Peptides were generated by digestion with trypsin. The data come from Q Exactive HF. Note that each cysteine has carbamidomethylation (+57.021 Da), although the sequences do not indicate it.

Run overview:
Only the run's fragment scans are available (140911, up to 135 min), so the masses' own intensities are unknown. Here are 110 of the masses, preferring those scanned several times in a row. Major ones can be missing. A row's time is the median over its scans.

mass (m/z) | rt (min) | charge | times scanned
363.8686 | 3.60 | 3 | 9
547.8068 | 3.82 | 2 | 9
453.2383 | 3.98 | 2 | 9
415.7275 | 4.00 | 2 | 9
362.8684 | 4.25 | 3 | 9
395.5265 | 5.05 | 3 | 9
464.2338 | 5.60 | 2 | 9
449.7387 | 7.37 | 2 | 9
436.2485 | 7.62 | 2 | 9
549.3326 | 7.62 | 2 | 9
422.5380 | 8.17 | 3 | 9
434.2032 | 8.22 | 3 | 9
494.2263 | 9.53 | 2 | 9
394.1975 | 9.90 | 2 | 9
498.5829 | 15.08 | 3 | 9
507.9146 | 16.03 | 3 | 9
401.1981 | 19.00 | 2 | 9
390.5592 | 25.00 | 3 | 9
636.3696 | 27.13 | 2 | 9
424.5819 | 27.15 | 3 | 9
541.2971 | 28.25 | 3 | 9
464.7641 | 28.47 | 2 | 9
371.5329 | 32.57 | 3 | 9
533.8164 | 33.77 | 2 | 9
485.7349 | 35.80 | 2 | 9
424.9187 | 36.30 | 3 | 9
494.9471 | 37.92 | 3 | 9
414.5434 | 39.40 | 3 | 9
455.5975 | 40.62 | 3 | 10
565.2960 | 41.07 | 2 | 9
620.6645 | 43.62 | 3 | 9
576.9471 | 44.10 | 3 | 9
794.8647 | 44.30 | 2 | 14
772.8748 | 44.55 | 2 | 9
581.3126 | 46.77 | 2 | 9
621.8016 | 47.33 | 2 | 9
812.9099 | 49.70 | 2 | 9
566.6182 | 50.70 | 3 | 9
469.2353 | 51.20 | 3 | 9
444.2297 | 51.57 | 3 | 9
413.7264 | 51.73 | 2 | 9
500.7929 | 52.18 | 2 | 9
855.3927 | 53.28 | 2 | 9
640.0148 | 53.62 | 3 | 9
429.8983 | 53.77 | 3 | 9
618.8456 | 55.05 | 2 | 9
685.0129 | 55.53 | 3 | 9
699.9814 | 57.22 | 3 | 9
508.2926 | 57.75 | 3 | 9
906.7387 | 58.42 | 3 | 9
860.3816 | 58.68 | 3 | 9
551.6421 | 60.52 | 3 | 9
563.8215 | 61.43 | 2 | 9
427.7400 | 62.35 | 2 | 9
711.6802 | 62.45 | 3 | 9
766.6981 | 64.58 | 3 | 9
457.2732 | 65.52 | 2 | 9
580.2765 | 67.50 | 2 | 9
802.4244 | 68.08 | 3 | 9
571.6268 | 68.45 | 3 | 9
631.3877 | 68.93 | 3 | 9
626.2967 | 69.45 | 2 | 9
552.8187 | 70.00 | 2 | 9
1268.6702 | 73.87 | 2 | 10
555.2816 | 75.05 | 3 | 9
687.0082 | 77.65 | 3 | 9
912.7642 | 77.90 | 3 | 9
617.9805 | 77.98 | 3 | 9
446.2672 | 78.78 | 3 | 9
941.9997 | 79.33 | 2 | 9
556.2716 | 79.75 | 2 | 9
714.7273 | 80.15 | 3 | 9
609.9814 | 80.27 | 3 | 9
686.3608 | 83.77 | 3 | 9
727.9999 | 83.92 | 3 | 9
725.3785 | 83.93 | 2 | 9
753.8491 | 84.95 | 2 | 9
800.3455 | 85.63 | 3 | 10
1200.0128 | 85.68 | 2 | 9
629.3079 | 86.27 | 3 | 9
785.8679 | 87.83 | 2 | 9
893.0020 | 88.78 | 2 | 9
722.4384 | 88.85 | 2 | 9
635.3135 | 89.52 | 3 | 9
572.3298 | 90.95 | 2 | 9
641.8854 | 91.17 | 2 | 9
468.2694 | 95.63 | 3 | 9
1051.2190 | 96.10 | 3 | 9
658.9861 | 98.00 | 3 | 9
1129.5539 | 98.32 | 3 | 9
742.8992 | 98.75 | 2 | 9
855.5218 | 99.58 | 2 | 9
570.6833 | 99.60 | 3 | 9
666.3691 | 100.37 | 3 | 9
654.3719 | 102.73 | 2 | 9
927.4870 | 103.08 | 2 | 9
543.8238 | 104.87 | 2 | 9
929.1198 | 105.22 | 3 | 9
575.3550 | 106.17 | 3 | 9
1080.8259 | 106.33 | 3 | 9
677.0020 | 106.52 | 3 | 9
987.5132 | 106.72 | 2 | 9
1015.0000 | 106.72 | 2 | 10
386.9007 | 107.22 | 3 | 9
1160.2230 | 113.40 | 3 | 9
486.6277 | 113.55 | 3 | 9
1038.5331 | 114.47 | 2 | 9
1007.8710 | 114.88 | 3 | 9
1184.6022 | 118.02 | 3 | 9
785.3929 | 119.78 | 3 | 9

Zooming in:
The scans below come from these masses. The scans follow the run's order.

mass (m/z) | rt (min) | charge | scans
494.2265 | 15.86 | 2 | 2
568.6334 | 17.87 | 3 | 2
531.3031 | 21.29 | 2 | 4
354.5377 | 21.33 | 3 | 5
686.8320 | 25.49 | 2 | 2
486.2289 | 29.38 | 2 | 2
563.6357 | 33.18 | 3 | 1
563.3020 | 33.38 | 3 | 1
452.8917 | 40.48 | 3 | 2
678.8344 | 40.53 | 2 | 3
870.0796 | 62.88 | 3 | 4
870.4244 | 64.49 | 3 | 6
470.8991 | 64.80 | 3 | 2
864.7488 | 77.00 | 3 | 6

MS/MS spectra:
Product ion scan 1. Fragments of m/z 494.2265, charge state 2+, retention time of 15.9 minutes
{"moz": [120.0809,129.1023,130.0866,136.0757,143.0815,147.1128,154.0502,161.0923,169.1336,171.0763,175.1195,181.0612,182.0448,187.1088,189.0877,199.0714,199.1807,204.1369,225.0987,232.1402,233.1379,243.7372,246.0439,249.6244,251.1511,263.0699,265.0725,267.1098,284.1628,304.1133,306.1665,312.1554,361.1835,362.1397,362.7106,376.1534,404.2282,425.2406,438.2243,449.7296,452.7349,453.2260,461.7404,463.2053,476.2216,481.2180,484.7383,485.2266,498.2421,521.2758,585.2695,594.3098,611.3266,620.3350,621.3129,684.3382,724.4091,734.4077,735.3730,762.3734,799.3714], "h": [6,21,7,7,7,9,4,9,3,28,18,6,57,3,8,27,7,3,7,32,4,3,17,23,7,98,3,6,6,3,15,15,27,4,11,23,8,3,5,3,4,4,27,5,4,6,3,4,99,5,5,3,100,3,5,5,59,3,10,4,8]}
Fragment ions:
120.08 imm F
129.10 y1-H2O
130.09 y1-NH3
147.11 y1
161.09 a2
171.08 b2-H2O
187.11 y2-NH3
189.09 b2
204.14 y2
304.11 b3
485.23 prec-H2O 2+
521.28 y5-CH4SO
585.27 y5
684.34 y6
799.37 y7
Proposed sequence: STDVM[Oxidation]FSGK
ID confidence: fairly high

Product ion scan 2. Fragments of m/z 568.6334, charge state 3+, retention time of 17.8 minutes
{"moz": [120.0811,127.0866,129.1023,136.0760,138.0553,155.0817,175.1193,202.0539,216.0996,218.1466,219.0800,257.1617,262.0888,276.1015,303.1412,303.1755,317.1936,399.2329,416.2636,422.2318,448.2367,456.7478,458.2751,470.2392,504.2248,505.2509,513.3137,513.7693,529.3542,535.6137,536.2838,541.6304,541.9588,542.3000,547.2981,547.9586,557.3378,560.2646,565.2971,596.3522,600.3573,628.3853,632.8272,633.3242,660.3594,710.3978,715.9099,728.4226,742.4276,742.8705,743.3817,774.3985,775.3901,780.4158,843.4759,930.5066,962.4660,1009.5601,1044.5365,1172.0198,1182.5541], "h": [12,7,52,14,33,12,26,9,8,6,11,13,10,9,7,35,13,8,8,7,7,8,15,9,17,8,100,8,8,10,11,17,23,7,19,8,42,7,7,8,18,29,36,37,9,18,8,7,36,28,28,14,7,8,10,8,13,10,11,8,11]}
Fragment ions:
175.12 y1
257.16 y5 2+
317.19 y3
399.23 y4-NH3
416.26 y4
422.23 b8 2+
456.75 b9-H2O 2+
458.28 b4
513.31 y5
513.77 b10-H2O 2+
557.34 b5
596.35 y6-CH4SO
628.39 b6
660.36 y6
710.40 y7-CH4SO
742.43 b7
774.40 y7
843.48 b8
930.51 b9
962.47 y9
1044.54 b10
Proposed sequence: RTSLVANTSNM[Oxidation]PVAAR
ID confidence: high

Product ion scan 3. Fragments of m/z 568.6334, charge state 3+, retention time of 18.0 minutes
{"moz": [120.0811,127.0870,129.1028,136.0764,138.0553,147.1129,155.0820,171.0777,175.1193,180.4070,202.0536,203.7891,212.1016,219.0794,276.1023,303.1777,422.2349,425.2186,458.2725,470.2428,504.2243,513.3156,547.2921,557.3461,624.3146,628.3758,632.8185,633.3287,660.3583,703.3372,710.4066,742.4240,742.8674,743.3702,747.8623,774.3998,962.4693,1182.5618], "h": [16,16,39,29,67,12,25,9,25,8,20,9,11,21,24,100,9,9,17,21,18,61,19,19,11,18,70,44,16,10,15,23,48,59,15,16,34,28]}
Same precursor as scan 2 and at about the same time. Recurring here: scan 2's b6, b7, b8 2+, y1, y5, y6, y7 and y9.
Fragment ions:
175.12 y1
422.23 b8 2+
458.27 b4
513.32 y5
557.35 b5
628.38 b6
660.36 y6
742.42 b7
774.40 y7
962.47 y9
Proposed sequence: RTSLVANTSNM[Oxidation]PVAAR
ID confidence: high

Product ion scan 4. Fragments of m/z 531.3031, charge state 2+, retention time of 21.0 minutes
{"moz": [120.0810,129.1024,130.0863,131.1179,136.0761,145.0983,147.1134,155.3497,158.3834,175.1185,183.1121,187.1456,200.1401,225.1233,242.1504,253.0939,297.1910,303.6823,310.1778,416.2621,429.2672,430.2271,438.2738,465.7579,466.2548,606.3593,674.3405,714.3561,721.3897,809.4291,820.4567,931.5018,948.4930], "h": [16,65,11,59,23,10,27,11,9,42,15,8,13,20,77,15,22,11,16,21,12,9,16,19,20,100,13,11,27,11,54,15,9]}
Fragment ions:
129.10 y1-H2O
130.09 y1-NH3
136.08 imm Y
147.11 y1
200.14 AK internal
225.12 b2-NH3
242.15 b2
297.19 PAK internal
303.68 y5 2+
310.18 y2
438.27 y3
465.76 y8-H2O 2+
466.25 y8-NH3 2+
606.36 y5
721.39 y6
820.46 y7
931.50 y8-NH3
Proposed sequence: IQVDPAKYK
ID confidence: medium
Other candidates: LQVDPAKYK (very low)

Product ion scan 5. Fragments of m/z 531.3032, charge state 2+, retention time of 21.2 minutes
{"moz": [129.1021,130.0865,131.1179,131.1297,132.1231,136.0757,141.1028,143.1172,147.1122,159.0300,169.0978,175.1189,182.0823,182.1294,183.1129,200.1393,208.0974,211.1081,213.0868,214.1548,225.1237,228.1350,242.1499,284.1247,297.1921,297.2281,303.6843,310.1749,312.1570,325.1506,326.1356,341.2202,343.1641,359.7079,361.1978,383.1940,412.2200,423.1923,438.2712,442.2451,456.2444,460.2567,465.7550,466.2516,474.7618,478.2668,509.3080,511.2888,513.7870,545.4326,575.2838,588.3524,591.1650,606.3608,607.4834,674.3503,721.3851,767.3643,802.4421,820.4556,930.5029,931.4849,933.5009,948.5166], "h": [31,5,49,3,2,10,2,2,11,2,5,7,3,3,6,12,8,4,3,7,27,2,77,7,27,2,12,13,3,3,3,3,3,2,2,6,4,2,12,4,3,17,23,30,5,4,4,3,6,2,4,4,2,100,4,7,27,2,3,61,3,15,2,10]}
Fragment ions:
129.10 y1-H2O
130.09 y1-NH3
136.08 imm Y
141.10 PA-CO internal
147.11 y1
169.10 PA internal
200.14 AK internal
213.09 DP internal
214.15 a2
225.12 b2-NH3
228.14 QV internal
242.15 b2
284.12 DPA internal
297.19 PAK internal
303.68 y5 2+
310.17 y2
312.16 VDP internal
341.22 b3
343.16 QVD internal
361.20 y6 2+
383.19 VDPA internal
412.22 DPAK internal
438.27 y3
456.24 b4
460.26 PAKY internal
465.76 y8-H2O 2+
466.25 y8-NH3 2+
474.76 y8 2+
509.31 y4
606.36 y5
721.39 y6
802.44 y7-H2O
820.46 y7
930.50 y8-H2O
931.48 y8-NH3
948.52 y8
Proposed sequence: IQVDPAKYK
ID confidence: medium
Other candidates: LQVDPAKYK (very low)

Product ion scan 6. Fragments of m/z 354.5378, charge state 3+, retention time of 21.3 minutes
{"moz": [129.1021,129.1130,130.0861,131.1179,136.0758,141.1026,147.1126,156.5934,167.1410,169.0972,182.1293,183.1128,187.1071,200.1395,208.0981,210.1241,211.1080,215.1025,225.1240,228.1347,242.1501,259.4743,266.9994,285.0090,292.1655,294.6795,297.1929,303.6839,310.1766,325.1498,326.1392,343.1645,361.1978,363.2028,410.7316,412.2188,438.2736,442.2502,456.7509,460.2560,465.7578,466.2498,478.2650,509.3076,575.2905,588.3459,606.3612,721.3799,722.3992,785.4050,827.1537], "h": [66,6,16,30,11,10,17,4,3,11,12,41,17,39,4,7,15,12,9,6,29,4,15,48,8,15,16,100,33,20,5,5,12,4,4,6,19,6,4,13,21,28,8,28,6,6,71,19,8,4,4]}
Fragment ions:
129.10 y1-H2O
130.09 y1-NH3
136.08 imm Y
141.10 PA-CO internal
147.11 y1
169.10 PA internal
187.11 VD-CO internal
200.14 AK internal
215.10 VD internal
225.12 b2-NH3
228.13 QV internal
242.15 b2
292.17 y2-H2O
297.19 PAK internal
303.68 y5 2+
310.18 y2
361.20 y6 2+
363.20 AKY internal
410.73 y7 2+
412.22 DPAK internal
438.27 y3
460.26 PAKY internal
465.76 y8-H2O 2+
466.25 y8-NH3 2+
509.31 y4
606.36 y5
Proposed sequence: IQVDPAKYK
ID confidence: medium
Other candidates: LQVDPAKYK (very low)

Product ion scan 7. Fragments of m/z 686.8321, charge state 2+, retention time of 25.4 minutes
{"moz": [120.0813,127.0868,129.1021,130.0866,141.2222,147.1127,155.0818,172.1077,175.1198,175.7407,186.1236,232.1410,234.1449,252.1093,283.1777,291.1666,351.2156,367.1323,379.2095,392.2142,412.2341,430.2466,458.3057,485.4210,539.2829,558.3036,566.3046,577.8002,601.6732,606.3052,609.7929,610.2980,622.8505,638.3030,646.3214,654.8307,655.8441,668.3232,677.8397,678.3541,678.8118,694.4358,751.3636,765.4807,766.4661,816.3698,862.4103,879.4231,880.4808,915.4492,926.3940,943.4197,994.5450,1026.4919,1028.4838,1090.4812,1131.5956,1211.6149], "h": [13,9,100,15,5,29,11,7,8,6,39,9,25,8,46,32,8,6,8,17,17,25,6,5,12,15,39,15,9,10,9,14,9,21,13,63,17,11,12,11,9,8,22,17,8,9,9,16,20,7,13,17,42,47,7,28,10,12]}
Fragment ions:
120.08 imm F
127.09 a2
129.10 y1-H2O
130.09 y1-NH3
147.11 y1
155.08 b2
234.14 y2
283.18 b3
291.17 y3
392.21 y4
412.23 b4-H2O
430.25 b4
539.28 y5
558.30 b5
577.80 y10-CH4SO 2+
606.31 y11-CH4SO 2+
609.79 y10 2+
610.30 y10 2+ M+1
638.30 y11 2+
654.83 prec-CH4SO 2+
668.32 y6
751.36 y7-CH4SO
816.37 b7-H2O
879.42 y8-CH4SO
926.39 y8-NH3
943.42 y8
1026.49 y9-CH4SO
1090.48 y9
Proposed sequence: PGKFQM[Oxidation]EFTGSK
ID confidence: high

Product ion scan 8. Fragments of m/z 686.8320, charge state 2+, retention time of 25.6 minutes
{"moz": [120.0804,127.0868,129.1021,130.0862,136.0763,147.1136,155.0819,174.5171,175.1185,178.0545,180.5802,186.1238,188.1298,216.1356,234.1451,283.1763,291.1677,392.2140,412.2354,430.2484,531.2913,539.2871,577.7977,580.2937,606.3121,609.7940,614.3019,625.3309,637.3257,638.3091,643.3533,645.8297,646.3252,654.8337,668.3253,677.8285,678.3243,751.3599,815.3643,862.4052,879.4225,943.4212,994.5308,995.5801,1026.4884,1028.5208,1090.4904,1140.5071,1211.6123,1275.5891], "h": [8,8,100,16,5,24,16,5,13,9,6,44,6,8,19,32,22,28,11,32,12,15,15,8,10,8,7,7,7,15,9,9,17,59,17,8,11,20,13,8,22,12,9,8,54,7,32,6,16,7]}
Same precursor as scan 7 and at about the same time. The peaks in common include scan 7's y3, y4, y5, y6, y8, y9, y10 2+ and y11 2+.
Fragment ions:
120.08 imm F
127.09 a2
129.10 y1-H2O
130.09 y1-NH3
147.11 y1
155.08 b2
186.12 GK internal
216.14 y2-H2O
234.15 y2
283.18 b3
291.17 y3
392.21 y4
412.24 b4-H2O
430.25 b4
539.29 y5
577.80 y10-CH4SO 2+
606.31 y11-CH4SO 2+
609.79 y10 2+
638.31 y11 2+
654.83 prec-CH4SO 2+
668.33 y6
677.83 prec-H2O 2+
678.32 prec-NH3 2+
751.36 y7-CH4SO
815.36 y7
879.42 y8-CH4SO
943.42 y8
1026.49 y9-CH4SO
1090.49 y9
1211.61 y11-CH4SO
1275.59 y11
Proposed sequence: PGKFQM[Oxidation]EFTGSK
ID confidence: high

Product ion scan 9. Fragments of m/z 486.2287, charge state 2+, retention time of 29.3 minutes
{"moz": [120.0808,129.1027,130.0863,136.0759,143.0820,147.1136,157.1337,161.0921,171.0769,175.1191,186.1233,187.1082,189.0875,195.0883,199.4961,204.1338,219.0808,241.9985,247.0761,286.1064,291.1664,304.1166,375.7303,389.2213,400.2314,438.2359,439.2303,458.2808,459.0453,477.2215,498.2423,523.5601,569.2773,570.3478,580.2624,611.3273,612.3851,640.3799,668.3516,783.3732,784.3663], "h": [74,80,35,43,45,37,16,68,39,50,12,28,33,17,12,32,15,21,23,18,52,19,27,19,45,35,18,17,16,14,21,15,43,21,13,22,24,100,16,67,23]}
Relative to scan 1, the neutral mass is about 16.00 Da lighter. Shared peaks include that scan's b2, b3, y1 and y2. Shifted by that mass: scan 1's y5 to 569.28, y6 to 668.35, y7 to 783.37.
Fragment ions:
120.08 imm F
129.10 y1-H2O
130.09 y1-NH3
147.11 y1
161.09 a2
171.08 b2-H2O
186.12 y2-H2O
187.11 y2-NH3
189.09 b2
204.13 y2
286.11 b3-H2O
291.17 y3
304.12 b3
438.24 y4
477.22 prec-H2O 2+
569.28 y5
668.35 y6
783.37 y7
Proposed sequence: STDVMFSGK
ID confidence: high

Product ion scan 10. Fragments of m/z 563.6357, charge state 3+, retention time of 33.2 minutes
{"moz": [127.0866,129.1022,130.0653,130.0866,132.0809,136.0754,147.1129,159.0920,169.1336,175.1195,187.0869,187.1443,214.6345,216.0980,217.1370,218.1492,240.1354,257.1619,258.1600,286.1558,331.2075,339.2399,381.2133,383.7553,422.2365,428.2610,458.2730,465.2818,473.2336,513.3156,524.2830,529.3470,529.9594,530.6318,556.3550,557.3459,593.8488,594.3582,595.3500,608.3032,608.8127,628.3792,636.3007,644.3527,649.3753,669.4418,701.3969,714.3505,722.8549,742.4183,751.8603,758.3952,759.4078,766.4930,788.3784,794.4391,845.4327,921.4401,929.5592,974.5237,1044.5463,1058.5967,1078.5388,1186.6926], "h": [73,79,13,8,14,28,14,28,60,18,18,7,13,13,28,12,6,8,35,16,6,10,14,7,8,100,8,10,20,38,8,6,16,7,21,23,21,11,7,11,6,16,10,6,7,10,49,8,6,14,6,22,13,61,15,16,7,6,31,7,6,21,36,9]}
Fragment ions:
175.12 y1
257.16 y5 2+
258.16 b2
422.24 b8 2+
458.27 b4
513.32 y5
529.35 a5
557.35 b5
628.38 b6
644.35 y6
742.42 b7
758.40 y7
845.43 y8
1044.55 b10
Proposed sequence: RTSLVANTSNMPVAAR selected as M+1
ID confidence: high

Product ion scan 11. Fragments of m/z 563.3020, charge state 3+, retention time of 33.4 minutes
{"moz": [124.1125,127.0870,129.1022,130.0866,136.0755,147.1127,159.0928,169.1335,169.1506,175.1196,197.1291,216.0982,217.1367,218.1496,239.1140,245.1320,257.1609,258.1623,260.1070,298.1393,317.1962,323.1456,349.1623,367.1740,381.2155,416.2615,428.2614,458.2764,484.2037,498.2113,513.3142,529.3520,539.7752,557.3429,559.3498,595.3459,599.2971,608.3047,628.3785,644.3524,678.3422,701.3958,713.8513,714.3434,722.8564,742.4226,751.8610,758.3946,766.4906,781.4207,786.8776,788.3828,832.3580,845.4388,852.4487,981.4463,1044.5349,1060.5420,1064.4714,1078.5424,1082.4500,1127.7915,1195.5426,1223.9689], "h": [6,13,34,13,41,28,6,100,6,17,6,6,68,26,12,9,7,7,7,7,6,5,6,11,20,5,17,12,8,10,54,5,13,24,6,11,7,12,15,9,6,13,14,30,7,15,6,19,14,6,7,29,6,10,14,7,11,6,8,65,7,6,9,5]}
Relative to scan 2, this peptide measures about 15.99 Da lighter. Shared peaks include scan 2's b6, b7, b10, y1, y3, y4, y5 and y5 2+. Moved by the same mass: scan 2's y6 to 644.35, y7 to 758.39.
Fragment ions:
175.12 y1
257.16 y5 2+
317.20 y3
416.26 y4
458.28 b4
513.31 y5
557.34 b5
628.38 b6
644.35 y6
742.42 b7
758.39 y7
845.44 y8
1044.53 b10
Proposed sequence: RTSLVANTSNMPVAAR
ID confidence: high

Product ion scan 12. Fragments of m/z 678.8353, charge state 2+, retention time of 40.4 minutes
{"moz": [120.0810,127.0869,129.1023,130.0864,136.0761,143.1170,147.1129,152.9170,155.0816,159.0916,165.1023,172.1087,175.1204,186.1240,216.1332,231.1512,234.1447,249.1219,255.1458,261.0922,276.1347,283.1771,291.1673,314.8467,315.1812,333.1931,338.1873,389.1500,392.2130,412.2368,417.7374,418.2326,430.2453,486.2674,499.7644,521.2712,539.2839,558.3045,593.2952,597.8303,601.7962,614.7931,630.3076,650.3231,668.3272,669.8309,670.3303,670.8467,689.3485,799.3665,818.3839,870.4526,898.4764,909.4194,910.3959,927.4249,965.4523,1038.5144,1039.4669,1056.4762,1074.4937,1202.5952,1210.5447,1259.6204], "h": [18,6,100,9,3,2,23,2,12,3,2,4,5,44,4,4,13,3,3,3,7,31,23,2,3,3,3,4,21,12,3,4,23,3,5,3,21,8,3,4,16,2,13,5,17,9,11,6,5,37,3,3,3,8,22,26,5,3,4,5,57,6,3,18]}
Against scan 8, this peptide measures about 15.99 Da lighter. Recurring here: that scan's b3, b4, y1, y2, y3, y4, y5 and y6. Moved by the same mass, divided by the ion's charge: that scan's y7 to 799.37, y8 to 927.42, y9 to 1074.49, y10 2+ to 601.80, y11 to 1259.62.
Fragment ions:
120.08 imm F
127.09 a2
129.10 y1-H2O
130.09 y1-NH3
147.11 y1
155.08 b2
186.12 GK internal
216.13 y2-H2O
234.14 y2
249.12 FT internal
261.09 ME internal
276.13 FQ internal
283.18 b3
291.17 y3
333.19 GKF internal
389.15 QME internal
392.21 y4
412.24 b4-H2O
430.25 b4
521.27 y5-H2O
539.28 y5
558.30 b5
601.80 y10 2+
630.31 y11 2+
650.32 y6-H2O
668.33 y6
669.83 prec-H2O 2+
670.33 prec-NH3 2+
689.35 b6
799.37 y7
818.38 b7
909.42 y8-H2O
910.40 y8-NH3
927.42 y8
965.45 b8
1056.48 y9-H2O
1074.49 y9
1202.60 y10
1210.54 b11
1259.62 y11
Proposed sequence: PGKFQMEFTGSK
ID confidence: high

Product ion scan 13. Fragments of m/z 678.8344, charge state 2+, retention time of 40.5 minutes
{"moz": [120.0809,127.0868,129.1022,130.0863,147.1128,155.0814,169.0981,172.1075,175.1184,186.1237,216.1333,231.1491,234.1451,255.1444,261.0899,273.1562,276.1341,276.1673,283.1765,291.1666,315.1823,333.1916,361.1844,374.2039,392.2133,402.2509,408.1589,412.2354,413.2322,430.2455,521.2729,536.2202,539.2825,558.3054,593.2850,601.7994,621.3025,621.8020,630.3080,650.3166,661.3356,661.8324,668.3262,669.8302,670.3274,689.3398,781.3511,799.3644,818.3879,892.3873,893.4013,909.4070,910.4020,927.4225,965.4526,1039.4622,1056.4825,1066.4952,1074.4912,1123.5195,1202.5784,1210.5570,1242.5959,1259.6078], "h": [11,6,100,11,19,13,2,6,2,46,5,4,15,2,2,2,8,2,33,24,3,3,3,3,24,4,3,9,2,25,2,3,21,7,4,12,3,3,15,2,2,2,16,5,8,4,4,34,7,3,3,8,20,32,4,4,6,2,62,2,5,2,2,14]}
Same precursor as scan 12 and at about the same time. The peaks in common include that scan's y6, y7, y8, y9, y10, y10 2+, y11 and y11 2+.
Fragment ions:
120.08 imm F
127.09 a2
129.10 y1-H2O
130.09 y1-NH3
147.11 y1
155.08 b2
186.12 GK internal
216.13 y2-H2O
234.15 y2
261.09 ME internal
273.16 y3-H2O
276.13 FQ internal
283.18 b3
291.17 y3
333.19 GKF internal
374.20 y4-H2O
392.21 y4
402.25 a4
408.16 MEF internal
412.24 b4-H2O
430.25 b4
521.27 y5-H2O
536.22 FQME internal
539.28 y5
558.31 b5
593.29 y10-NH3 2+
601.80 y10 2+
621.30 y11-H2O 2+
621.80 y11-NH3 2+
630.31 y11 2+
650.32 y6-H2O
668.33 y6
669.83 prec-H2O 2+
670.33 prec-NH3 2+
689.34 b6
781.35 y7-H2O
799.36 y7
818.39 b7
909.41 y8-H2O
910.40 y8-NH3
927.42 y8
965.45 b8
1056.48 y9-H2O
1066.50 b9
1074.49 y9
1123.52 b10
1202.58 y10
1210.56 b11
1259.61 y11
Proposed sequence: PGKFQMEFTGSK
ID confidence: high

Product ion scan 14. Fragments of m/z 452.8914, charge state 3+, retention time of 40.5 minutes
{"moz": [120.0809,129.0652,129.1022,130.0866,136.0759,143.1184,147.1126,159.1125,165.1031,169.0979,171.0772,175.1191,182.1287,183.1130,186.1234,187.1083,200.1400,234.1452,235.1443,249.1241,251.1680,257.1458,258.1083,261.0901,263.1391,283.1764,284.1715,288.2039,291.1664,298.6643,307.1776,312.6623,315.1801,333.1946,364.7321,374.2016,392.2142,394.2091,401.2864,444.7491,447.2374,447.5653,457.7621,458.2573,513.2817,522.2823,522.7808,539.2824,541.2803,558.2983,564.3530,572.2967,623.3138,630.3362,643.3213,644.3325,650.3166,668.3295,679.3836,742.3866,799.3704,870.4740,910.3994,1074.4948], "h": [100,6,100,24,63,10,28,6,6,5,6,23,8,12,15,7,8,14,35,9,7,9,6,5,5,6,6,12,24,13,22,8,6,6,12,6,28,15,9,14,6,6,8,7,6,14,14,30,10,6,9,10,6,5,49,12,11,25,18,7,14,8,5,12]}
Same neutral mass as scan 13, in a different charge state and at about the same time. Shared peaks include that scan's y1, y2, y3, y4, y5, y6, y7 and y9.
Fragment ions:
120.08 imm F
129.10 y1-H2O
130.09 y1-NH3
147.11 y1
234.15 y2
283.18 b3
291.17 y3
333.19 GKF internal
374.20 y4-H2O
392.21 y4
539.28 y5
541.28 b5-NH3
558.30 b5
650.32 y6-H2O
668.33 y6
799.37 y7
910.40 y8-NH3
1074.49 y9
Proposed sequence: PGKFQMEFTGSK
ID confidence: high

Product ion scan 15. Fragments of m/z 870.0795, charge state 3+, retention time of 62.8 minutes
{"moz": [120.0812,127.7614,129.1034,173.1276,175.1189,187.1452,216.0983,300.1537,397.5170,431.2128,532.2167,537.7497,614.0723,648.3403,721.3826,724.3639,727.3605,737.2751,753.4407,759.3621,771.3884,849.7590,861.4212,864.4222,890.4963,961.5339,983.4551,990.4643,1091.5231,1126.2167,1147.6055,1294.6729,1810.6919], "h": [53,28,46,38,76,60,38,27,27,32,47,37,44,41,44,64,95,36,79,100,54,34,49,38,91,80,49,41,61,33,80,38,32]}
Fragment ions:
120.08 imm F
175.12 y1
431.21 y7 2+
532.22 b5
537.75 b10-NH3 2+
724.36 y6
727.36 b14-H2O 2+
759.36 y13 2+
861.42 y7
990.46 y8
1091.52 b10
Proposed sequence: [Gln->pyro-Glu]-QADPHGKFNLPPSVM[Oxidation]EHFETATR
ID confidence: fairly high

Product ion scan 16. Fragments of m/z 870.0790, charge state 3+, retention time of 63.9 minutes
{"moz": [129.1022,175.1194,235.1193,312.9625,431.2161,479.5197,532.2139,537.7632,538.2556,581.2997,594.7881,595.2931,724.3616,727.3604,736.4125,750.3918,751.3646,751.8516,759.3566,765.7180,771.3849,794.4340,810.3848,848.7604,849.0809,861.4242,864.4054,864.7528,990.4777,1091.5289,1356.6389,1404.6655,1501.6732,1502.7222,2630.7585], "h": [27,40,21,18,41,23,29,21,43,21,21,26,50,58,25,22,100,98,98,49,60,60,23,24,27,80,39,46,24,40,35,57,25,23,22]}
The same precursor as scan 15. Recurring here: that scan's b5, b10, y1, y6, y7, y7 2+, y8 and y13 2+.
Fragment ions:
175.12 y1
431.22 y7 2+
532.21 b5
537.76 b10-NH3 2+
594.79 b11 2+
595.29 b11 2+ M+1
724.36 y6
727.36 b14-H2O 2+
759.36 y13 2+
861.42 y7
864.41 b8
990.48 y8
1091.53 b10
Proposed sequence: [Gln->pyro-Glu]-QADPHGKFNLPPSVM[Oxidation]EHFETATR
ID confidence: fairly high

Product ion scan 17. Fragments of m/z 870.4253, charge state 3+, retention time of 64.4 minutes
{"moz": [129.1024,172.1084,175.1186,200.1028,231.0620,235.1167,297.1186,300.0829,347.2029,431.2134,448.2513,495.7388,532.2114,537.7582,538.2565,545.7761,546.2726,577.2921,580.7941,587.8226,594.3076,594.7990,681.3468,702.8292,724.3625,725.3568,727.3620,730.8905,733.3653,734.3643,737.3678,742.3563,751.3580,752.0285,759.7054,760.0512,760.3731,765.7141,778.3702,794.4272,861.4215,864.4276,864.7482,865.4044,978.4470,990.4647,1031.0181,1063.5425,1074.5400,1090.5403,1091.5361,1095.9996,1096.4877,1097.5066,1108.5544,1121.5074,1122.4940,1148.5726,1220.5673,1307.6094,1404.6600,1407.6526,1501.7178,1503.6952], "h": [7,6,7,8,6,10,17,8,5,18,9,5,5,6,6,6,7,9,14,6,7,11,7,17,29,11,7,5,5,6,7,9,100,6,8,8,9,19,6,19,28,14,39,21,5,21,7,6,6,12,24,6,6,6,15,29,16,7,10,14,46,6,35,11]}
Against scan 15, this peptide measures about 1.04 Da heavier. Recurring here: that scan's y1, y6, y7, y7 2+ and y8.
Fragment ions:
172.11 a2
175.12 y1
200.10 b2
235.12 PH internal
297.12 b3-H2O
347.20 y3
431.21 y7 2+
448.25 y4
495.74 y8 2+
532.21 b5-NH3
545.78 b10-H2O 2+
546.27 b10-NH3 2+
577.29 y5
594.31 b11-H2O 2+
594.80 b11-NH3 2+
681.35 PHGKFN internal
702.83 y12 2+
724.36 y6
734.36 b7
742.36 y13-H2O 2+
751.36 y13 2+
765.71 y20 3+
861.42 y7
864.43 prec-H2O 3+
864.75 prec-NH3 3+
978.45 b9-NH3
990.46 y8
1031.02 y18 2+
1090.54 b10-H2O
1091.54 b10-NH3
1108.55 b10
1121.51 y9
1220.57 y10
1307.61 y11
1404.66 y12
1501.72 y13
Proposed sequence: QADPHGKFNLPPSVMEHFETATR
ID confidence: high

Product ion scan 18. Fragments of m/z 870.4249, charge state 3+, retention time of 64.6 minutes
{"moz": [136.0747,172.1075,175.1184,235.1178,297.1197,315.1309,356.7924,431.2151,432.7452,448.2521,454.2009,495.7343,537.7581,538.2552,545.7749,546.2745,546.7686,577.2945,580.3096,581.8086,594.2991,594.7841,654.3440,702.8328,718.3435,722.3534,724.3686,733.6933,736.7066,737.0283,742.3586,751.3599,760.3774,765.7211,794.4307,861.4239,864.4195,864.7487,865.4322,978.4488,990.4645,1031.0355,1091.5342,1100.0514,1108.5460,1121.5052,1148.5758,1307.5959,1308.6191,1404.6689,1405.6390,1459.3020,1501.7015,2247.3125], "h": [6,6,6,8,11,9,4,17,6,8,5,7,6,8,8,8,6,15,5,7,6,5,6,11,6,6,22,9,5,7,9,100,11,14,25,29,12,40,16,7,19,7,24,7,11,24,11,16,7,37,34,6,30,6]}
Same precursor as scan 17 and at about the same time. Shared peaks include that scan's y8 2+, y9, y11, y12, y12 2+, y13, y13 2+ and y20 3+.
Fragment ions:
172.11 a2
175.12 y1
235.12 PH internal
297.12 b3-H2O
315.13 b3
431.22 y7 2+
448.25 y4
495.73 y8 2+
545.77 b10-H2O 2+
546.27 b10-NH3 2+
577.29 y5
594.30 b11-H2O 2+
702.83 y12 2+
724.37 y6
742.36 y13-H2O 2+
751.36 y13 2+
765.72 y20 3+
861.42 y7
864.42 prec-H2O 3+
864.75 prec-NH3 3+
978.45 b9-NH3
990.46 y8
1091.53 b10-NH3
1108.55 b10
1121.51 y9
1307.60 y11
1404.67 y12
1501.70 y13
Proposed sequence: QADPHGKFNLPPSVMEHFETATR
ID confidence: high

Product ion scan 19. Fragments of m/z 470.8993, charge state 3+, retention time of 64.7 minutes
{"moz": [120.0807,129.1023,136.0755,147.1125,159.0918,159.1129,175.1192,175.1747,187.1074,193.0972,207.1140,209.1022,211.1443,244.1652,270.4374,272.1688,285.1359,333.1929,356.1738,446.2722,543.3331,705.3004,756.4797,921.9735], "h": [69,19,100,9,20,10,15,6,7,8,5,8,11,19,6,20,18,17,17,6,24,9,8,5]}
Fragment ions:
120.08 imm F
129.10 y1-H2O
136.08 imm Y
147.11 y1
159.09 imm W
209.10 HA internal
211.14 PL internal
272.17 y4 2+
285.14 b2
333.19 y2
356.17 b3
446.27 y3
543.33 y4
705.30 b6
Proposed sequence: FHAYEGYPLWK
ID confidence: high

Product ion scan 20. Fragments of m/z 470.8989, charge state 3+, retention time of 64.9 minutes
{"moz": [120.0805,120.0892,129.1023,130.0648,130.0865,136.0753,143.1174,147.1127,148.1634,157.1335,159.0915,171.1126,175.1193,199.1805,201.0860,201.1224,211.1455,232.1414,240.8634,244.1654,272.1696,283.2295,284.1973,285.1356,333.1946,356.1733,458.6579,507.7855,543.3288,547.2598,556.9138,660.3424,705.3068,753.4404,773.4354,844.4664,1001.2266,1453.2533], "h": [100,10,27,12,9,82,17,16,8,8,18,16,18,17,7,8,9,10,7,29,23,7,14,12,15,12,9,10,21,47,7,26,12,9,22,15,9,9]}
The same precursor as scan 19 and at about the same time. Recurring here: scan 19's b2, b3, b6, y1, y2, y4 and y4 2+.
Fragment ions:
120.08 imm F
129.10 y1-H2O
130.09 y1-NH3
136.08 imm Y
147.11 y1
159.09 imm W
211.15 PL internal
272.17 y4 2+
285.14 b2
333.19 y2
356.17 b3
543.33 y4
705.31 b6
Proposed sequence: FHAYEGYPLWK
ID confidence: high

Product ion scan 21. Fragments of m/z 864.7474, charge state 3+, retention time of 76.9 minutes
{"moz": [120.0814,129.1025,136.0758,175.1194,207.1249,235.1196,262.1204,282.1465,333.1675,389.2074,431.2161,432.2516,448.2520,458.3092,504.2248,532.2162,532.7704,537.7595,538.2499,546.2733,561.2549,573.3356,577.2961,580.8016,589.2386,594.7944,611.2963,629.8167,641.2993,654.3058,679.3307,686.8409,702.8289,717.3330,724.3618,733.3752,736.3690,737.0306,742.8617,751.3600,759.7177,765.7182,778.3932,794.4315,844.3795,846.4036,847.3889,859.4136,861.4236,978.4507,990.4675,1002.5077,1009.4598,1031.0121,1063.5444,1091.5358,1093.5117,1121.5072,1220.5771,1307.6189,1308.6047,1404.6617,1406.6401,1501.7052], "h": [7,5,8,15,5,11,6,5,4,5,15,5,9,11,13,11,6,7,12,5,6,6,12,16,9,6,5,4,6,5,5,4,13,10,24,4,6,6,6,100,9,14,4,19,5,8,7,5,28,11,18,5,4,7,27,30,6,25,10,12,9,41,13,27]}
Compared with scan 16, this peptide measures about 15.99 Da lighter. The peaks in common include that scan's b5, b10, b11 2+, y1, y6, y7, y7 2+ and y8. Moved by the same mass, divided by the ion's charge: scan 16's y13 2+ to 751.36.
Fragment ions:
120.08 imm F
175.12 y1
207.12 PH-CO internal
235.12 PH internal
262.12 FN internal
282.15 PPS internal
431.22 y7 2+
448.25 y4
504.22 a5
532.22 b5
537.76 b10-NH3 2+
546.27 b10 2+
561.25 y9 2+
577.30 y5
589.24 b6
594.79 b11 2+
641.30 PPSVME internal
654.31 y11 2+
686.84 b13 2+
702.83 y12 2+
717.33 b7
724.36 y6
736.37 b14 2+
751.36 y13 2+
765.72 y20 3+
861.42 y7
978.45 b9
990.47 y8
1002.51 y17 2+
1031.01 y18 2+
1091.54 b10
1121.51 y9
1220.58 y10
1307.62 y11
1404.66 y12
1501.71 y13
Proposed sequence: [Gln->pyro-Glu]-QADPHGKFNLPPSVMEHFETATR
ID confidence: high

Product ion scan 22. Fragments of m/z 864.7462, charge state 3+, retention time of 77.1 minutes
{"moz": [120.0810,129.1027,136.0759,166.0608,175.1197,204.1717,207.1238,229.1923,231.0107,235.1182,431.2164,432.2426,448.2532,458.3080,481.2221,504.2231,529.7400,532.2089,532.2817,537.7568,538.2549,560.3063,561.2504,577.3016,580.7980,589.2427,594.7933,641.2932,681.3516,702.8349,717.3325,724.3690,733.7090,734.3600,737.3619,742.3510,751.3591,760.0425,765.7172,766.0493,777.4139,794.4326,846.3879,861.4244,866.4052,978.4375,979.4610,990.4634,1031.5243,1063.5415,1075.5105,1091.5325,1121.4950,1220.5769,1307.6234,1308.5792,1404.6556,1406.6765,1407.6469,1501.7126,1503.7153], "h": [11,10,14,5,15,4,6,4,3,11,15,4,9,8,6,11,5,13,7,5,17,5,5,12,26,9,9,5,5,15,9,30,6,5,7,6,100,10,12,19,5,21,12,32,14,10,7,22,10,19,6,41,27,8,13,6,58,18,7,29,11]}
Same precursor as scan 21 and at about the same time. Shared peaks include that scan's y9 2+, y10, y11, y12, y12 2+, y13, y13 2+ and y20 3+.
Fragment ions:
120.08 imm F
175.12 y1
207.12 PH-CO internal
235.12 PH internal
431.22 y7 2+
448.25 y4
504.22 a5
532.21 b5
537.76 b10-NH3 2+
561.25 y9 2+
577.30 y5
589.24 b6
594.79 b11 2+
641.29 PPSVME internal
681.35 PHGKFN internal
702.83 y12 2+
717.33 b7
724.37 y6
742.35 y13-H2O 2+
751.36 y13 2+
765.72 y20 3+
766.05 y20 3+ M+1
846.39 b8-H2O
861.42 y7
866.41 b16 2+
978.44 b9
990.46 y8
1063.54 a10
1091.53 b10
1121.50 y9
1220.58 y10
1307.62 y11
1404.66 y12
1501.71 y13
Proposed sequence: [Gln->pyro-Glu]-QADPHGKFNLPPSVMEHFETATR
ID confidence: high

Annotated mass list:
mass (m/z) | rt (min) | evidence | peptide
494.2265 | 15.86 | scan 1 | STDVM[Oxidation]FSGK
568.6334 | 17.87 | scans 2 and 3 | RTSLVANTSNM[Oxidation]PVAAR
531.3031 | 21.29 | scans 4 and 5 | IQVDPAKYK (I or L uncertain)
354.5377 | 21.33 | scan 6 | IQVDPAKYK (I or L uncertain)
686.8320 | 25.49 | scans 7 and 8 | PGKFQM[Oxidation]EFTGSK
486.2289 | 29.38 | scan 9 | STDVMFSGK
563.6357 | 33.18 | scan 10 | RTSLVANTSNMPVAAR selected as M+1
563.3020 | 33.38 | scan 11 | RTSLVANTSNMPVAAR
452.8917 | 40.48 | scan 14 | PGKFQMEFTGSK
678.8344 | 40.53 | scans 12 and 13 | PGKFQMEFTGSK
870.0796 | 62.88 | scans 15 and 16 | [Gln->pyro-Glu]-QADPHGKFNLPPSVM[Oxidation]EHFETATR
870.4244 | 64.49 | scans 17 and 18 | QADPHGKFNLPPSVMEHFETATR
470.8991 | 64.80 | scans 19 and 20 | FHAYEGYPLWK
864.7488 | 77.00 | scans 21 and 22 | [Gln->pyro-Glu]-QADPHGKFNLPPSVMEHFETATR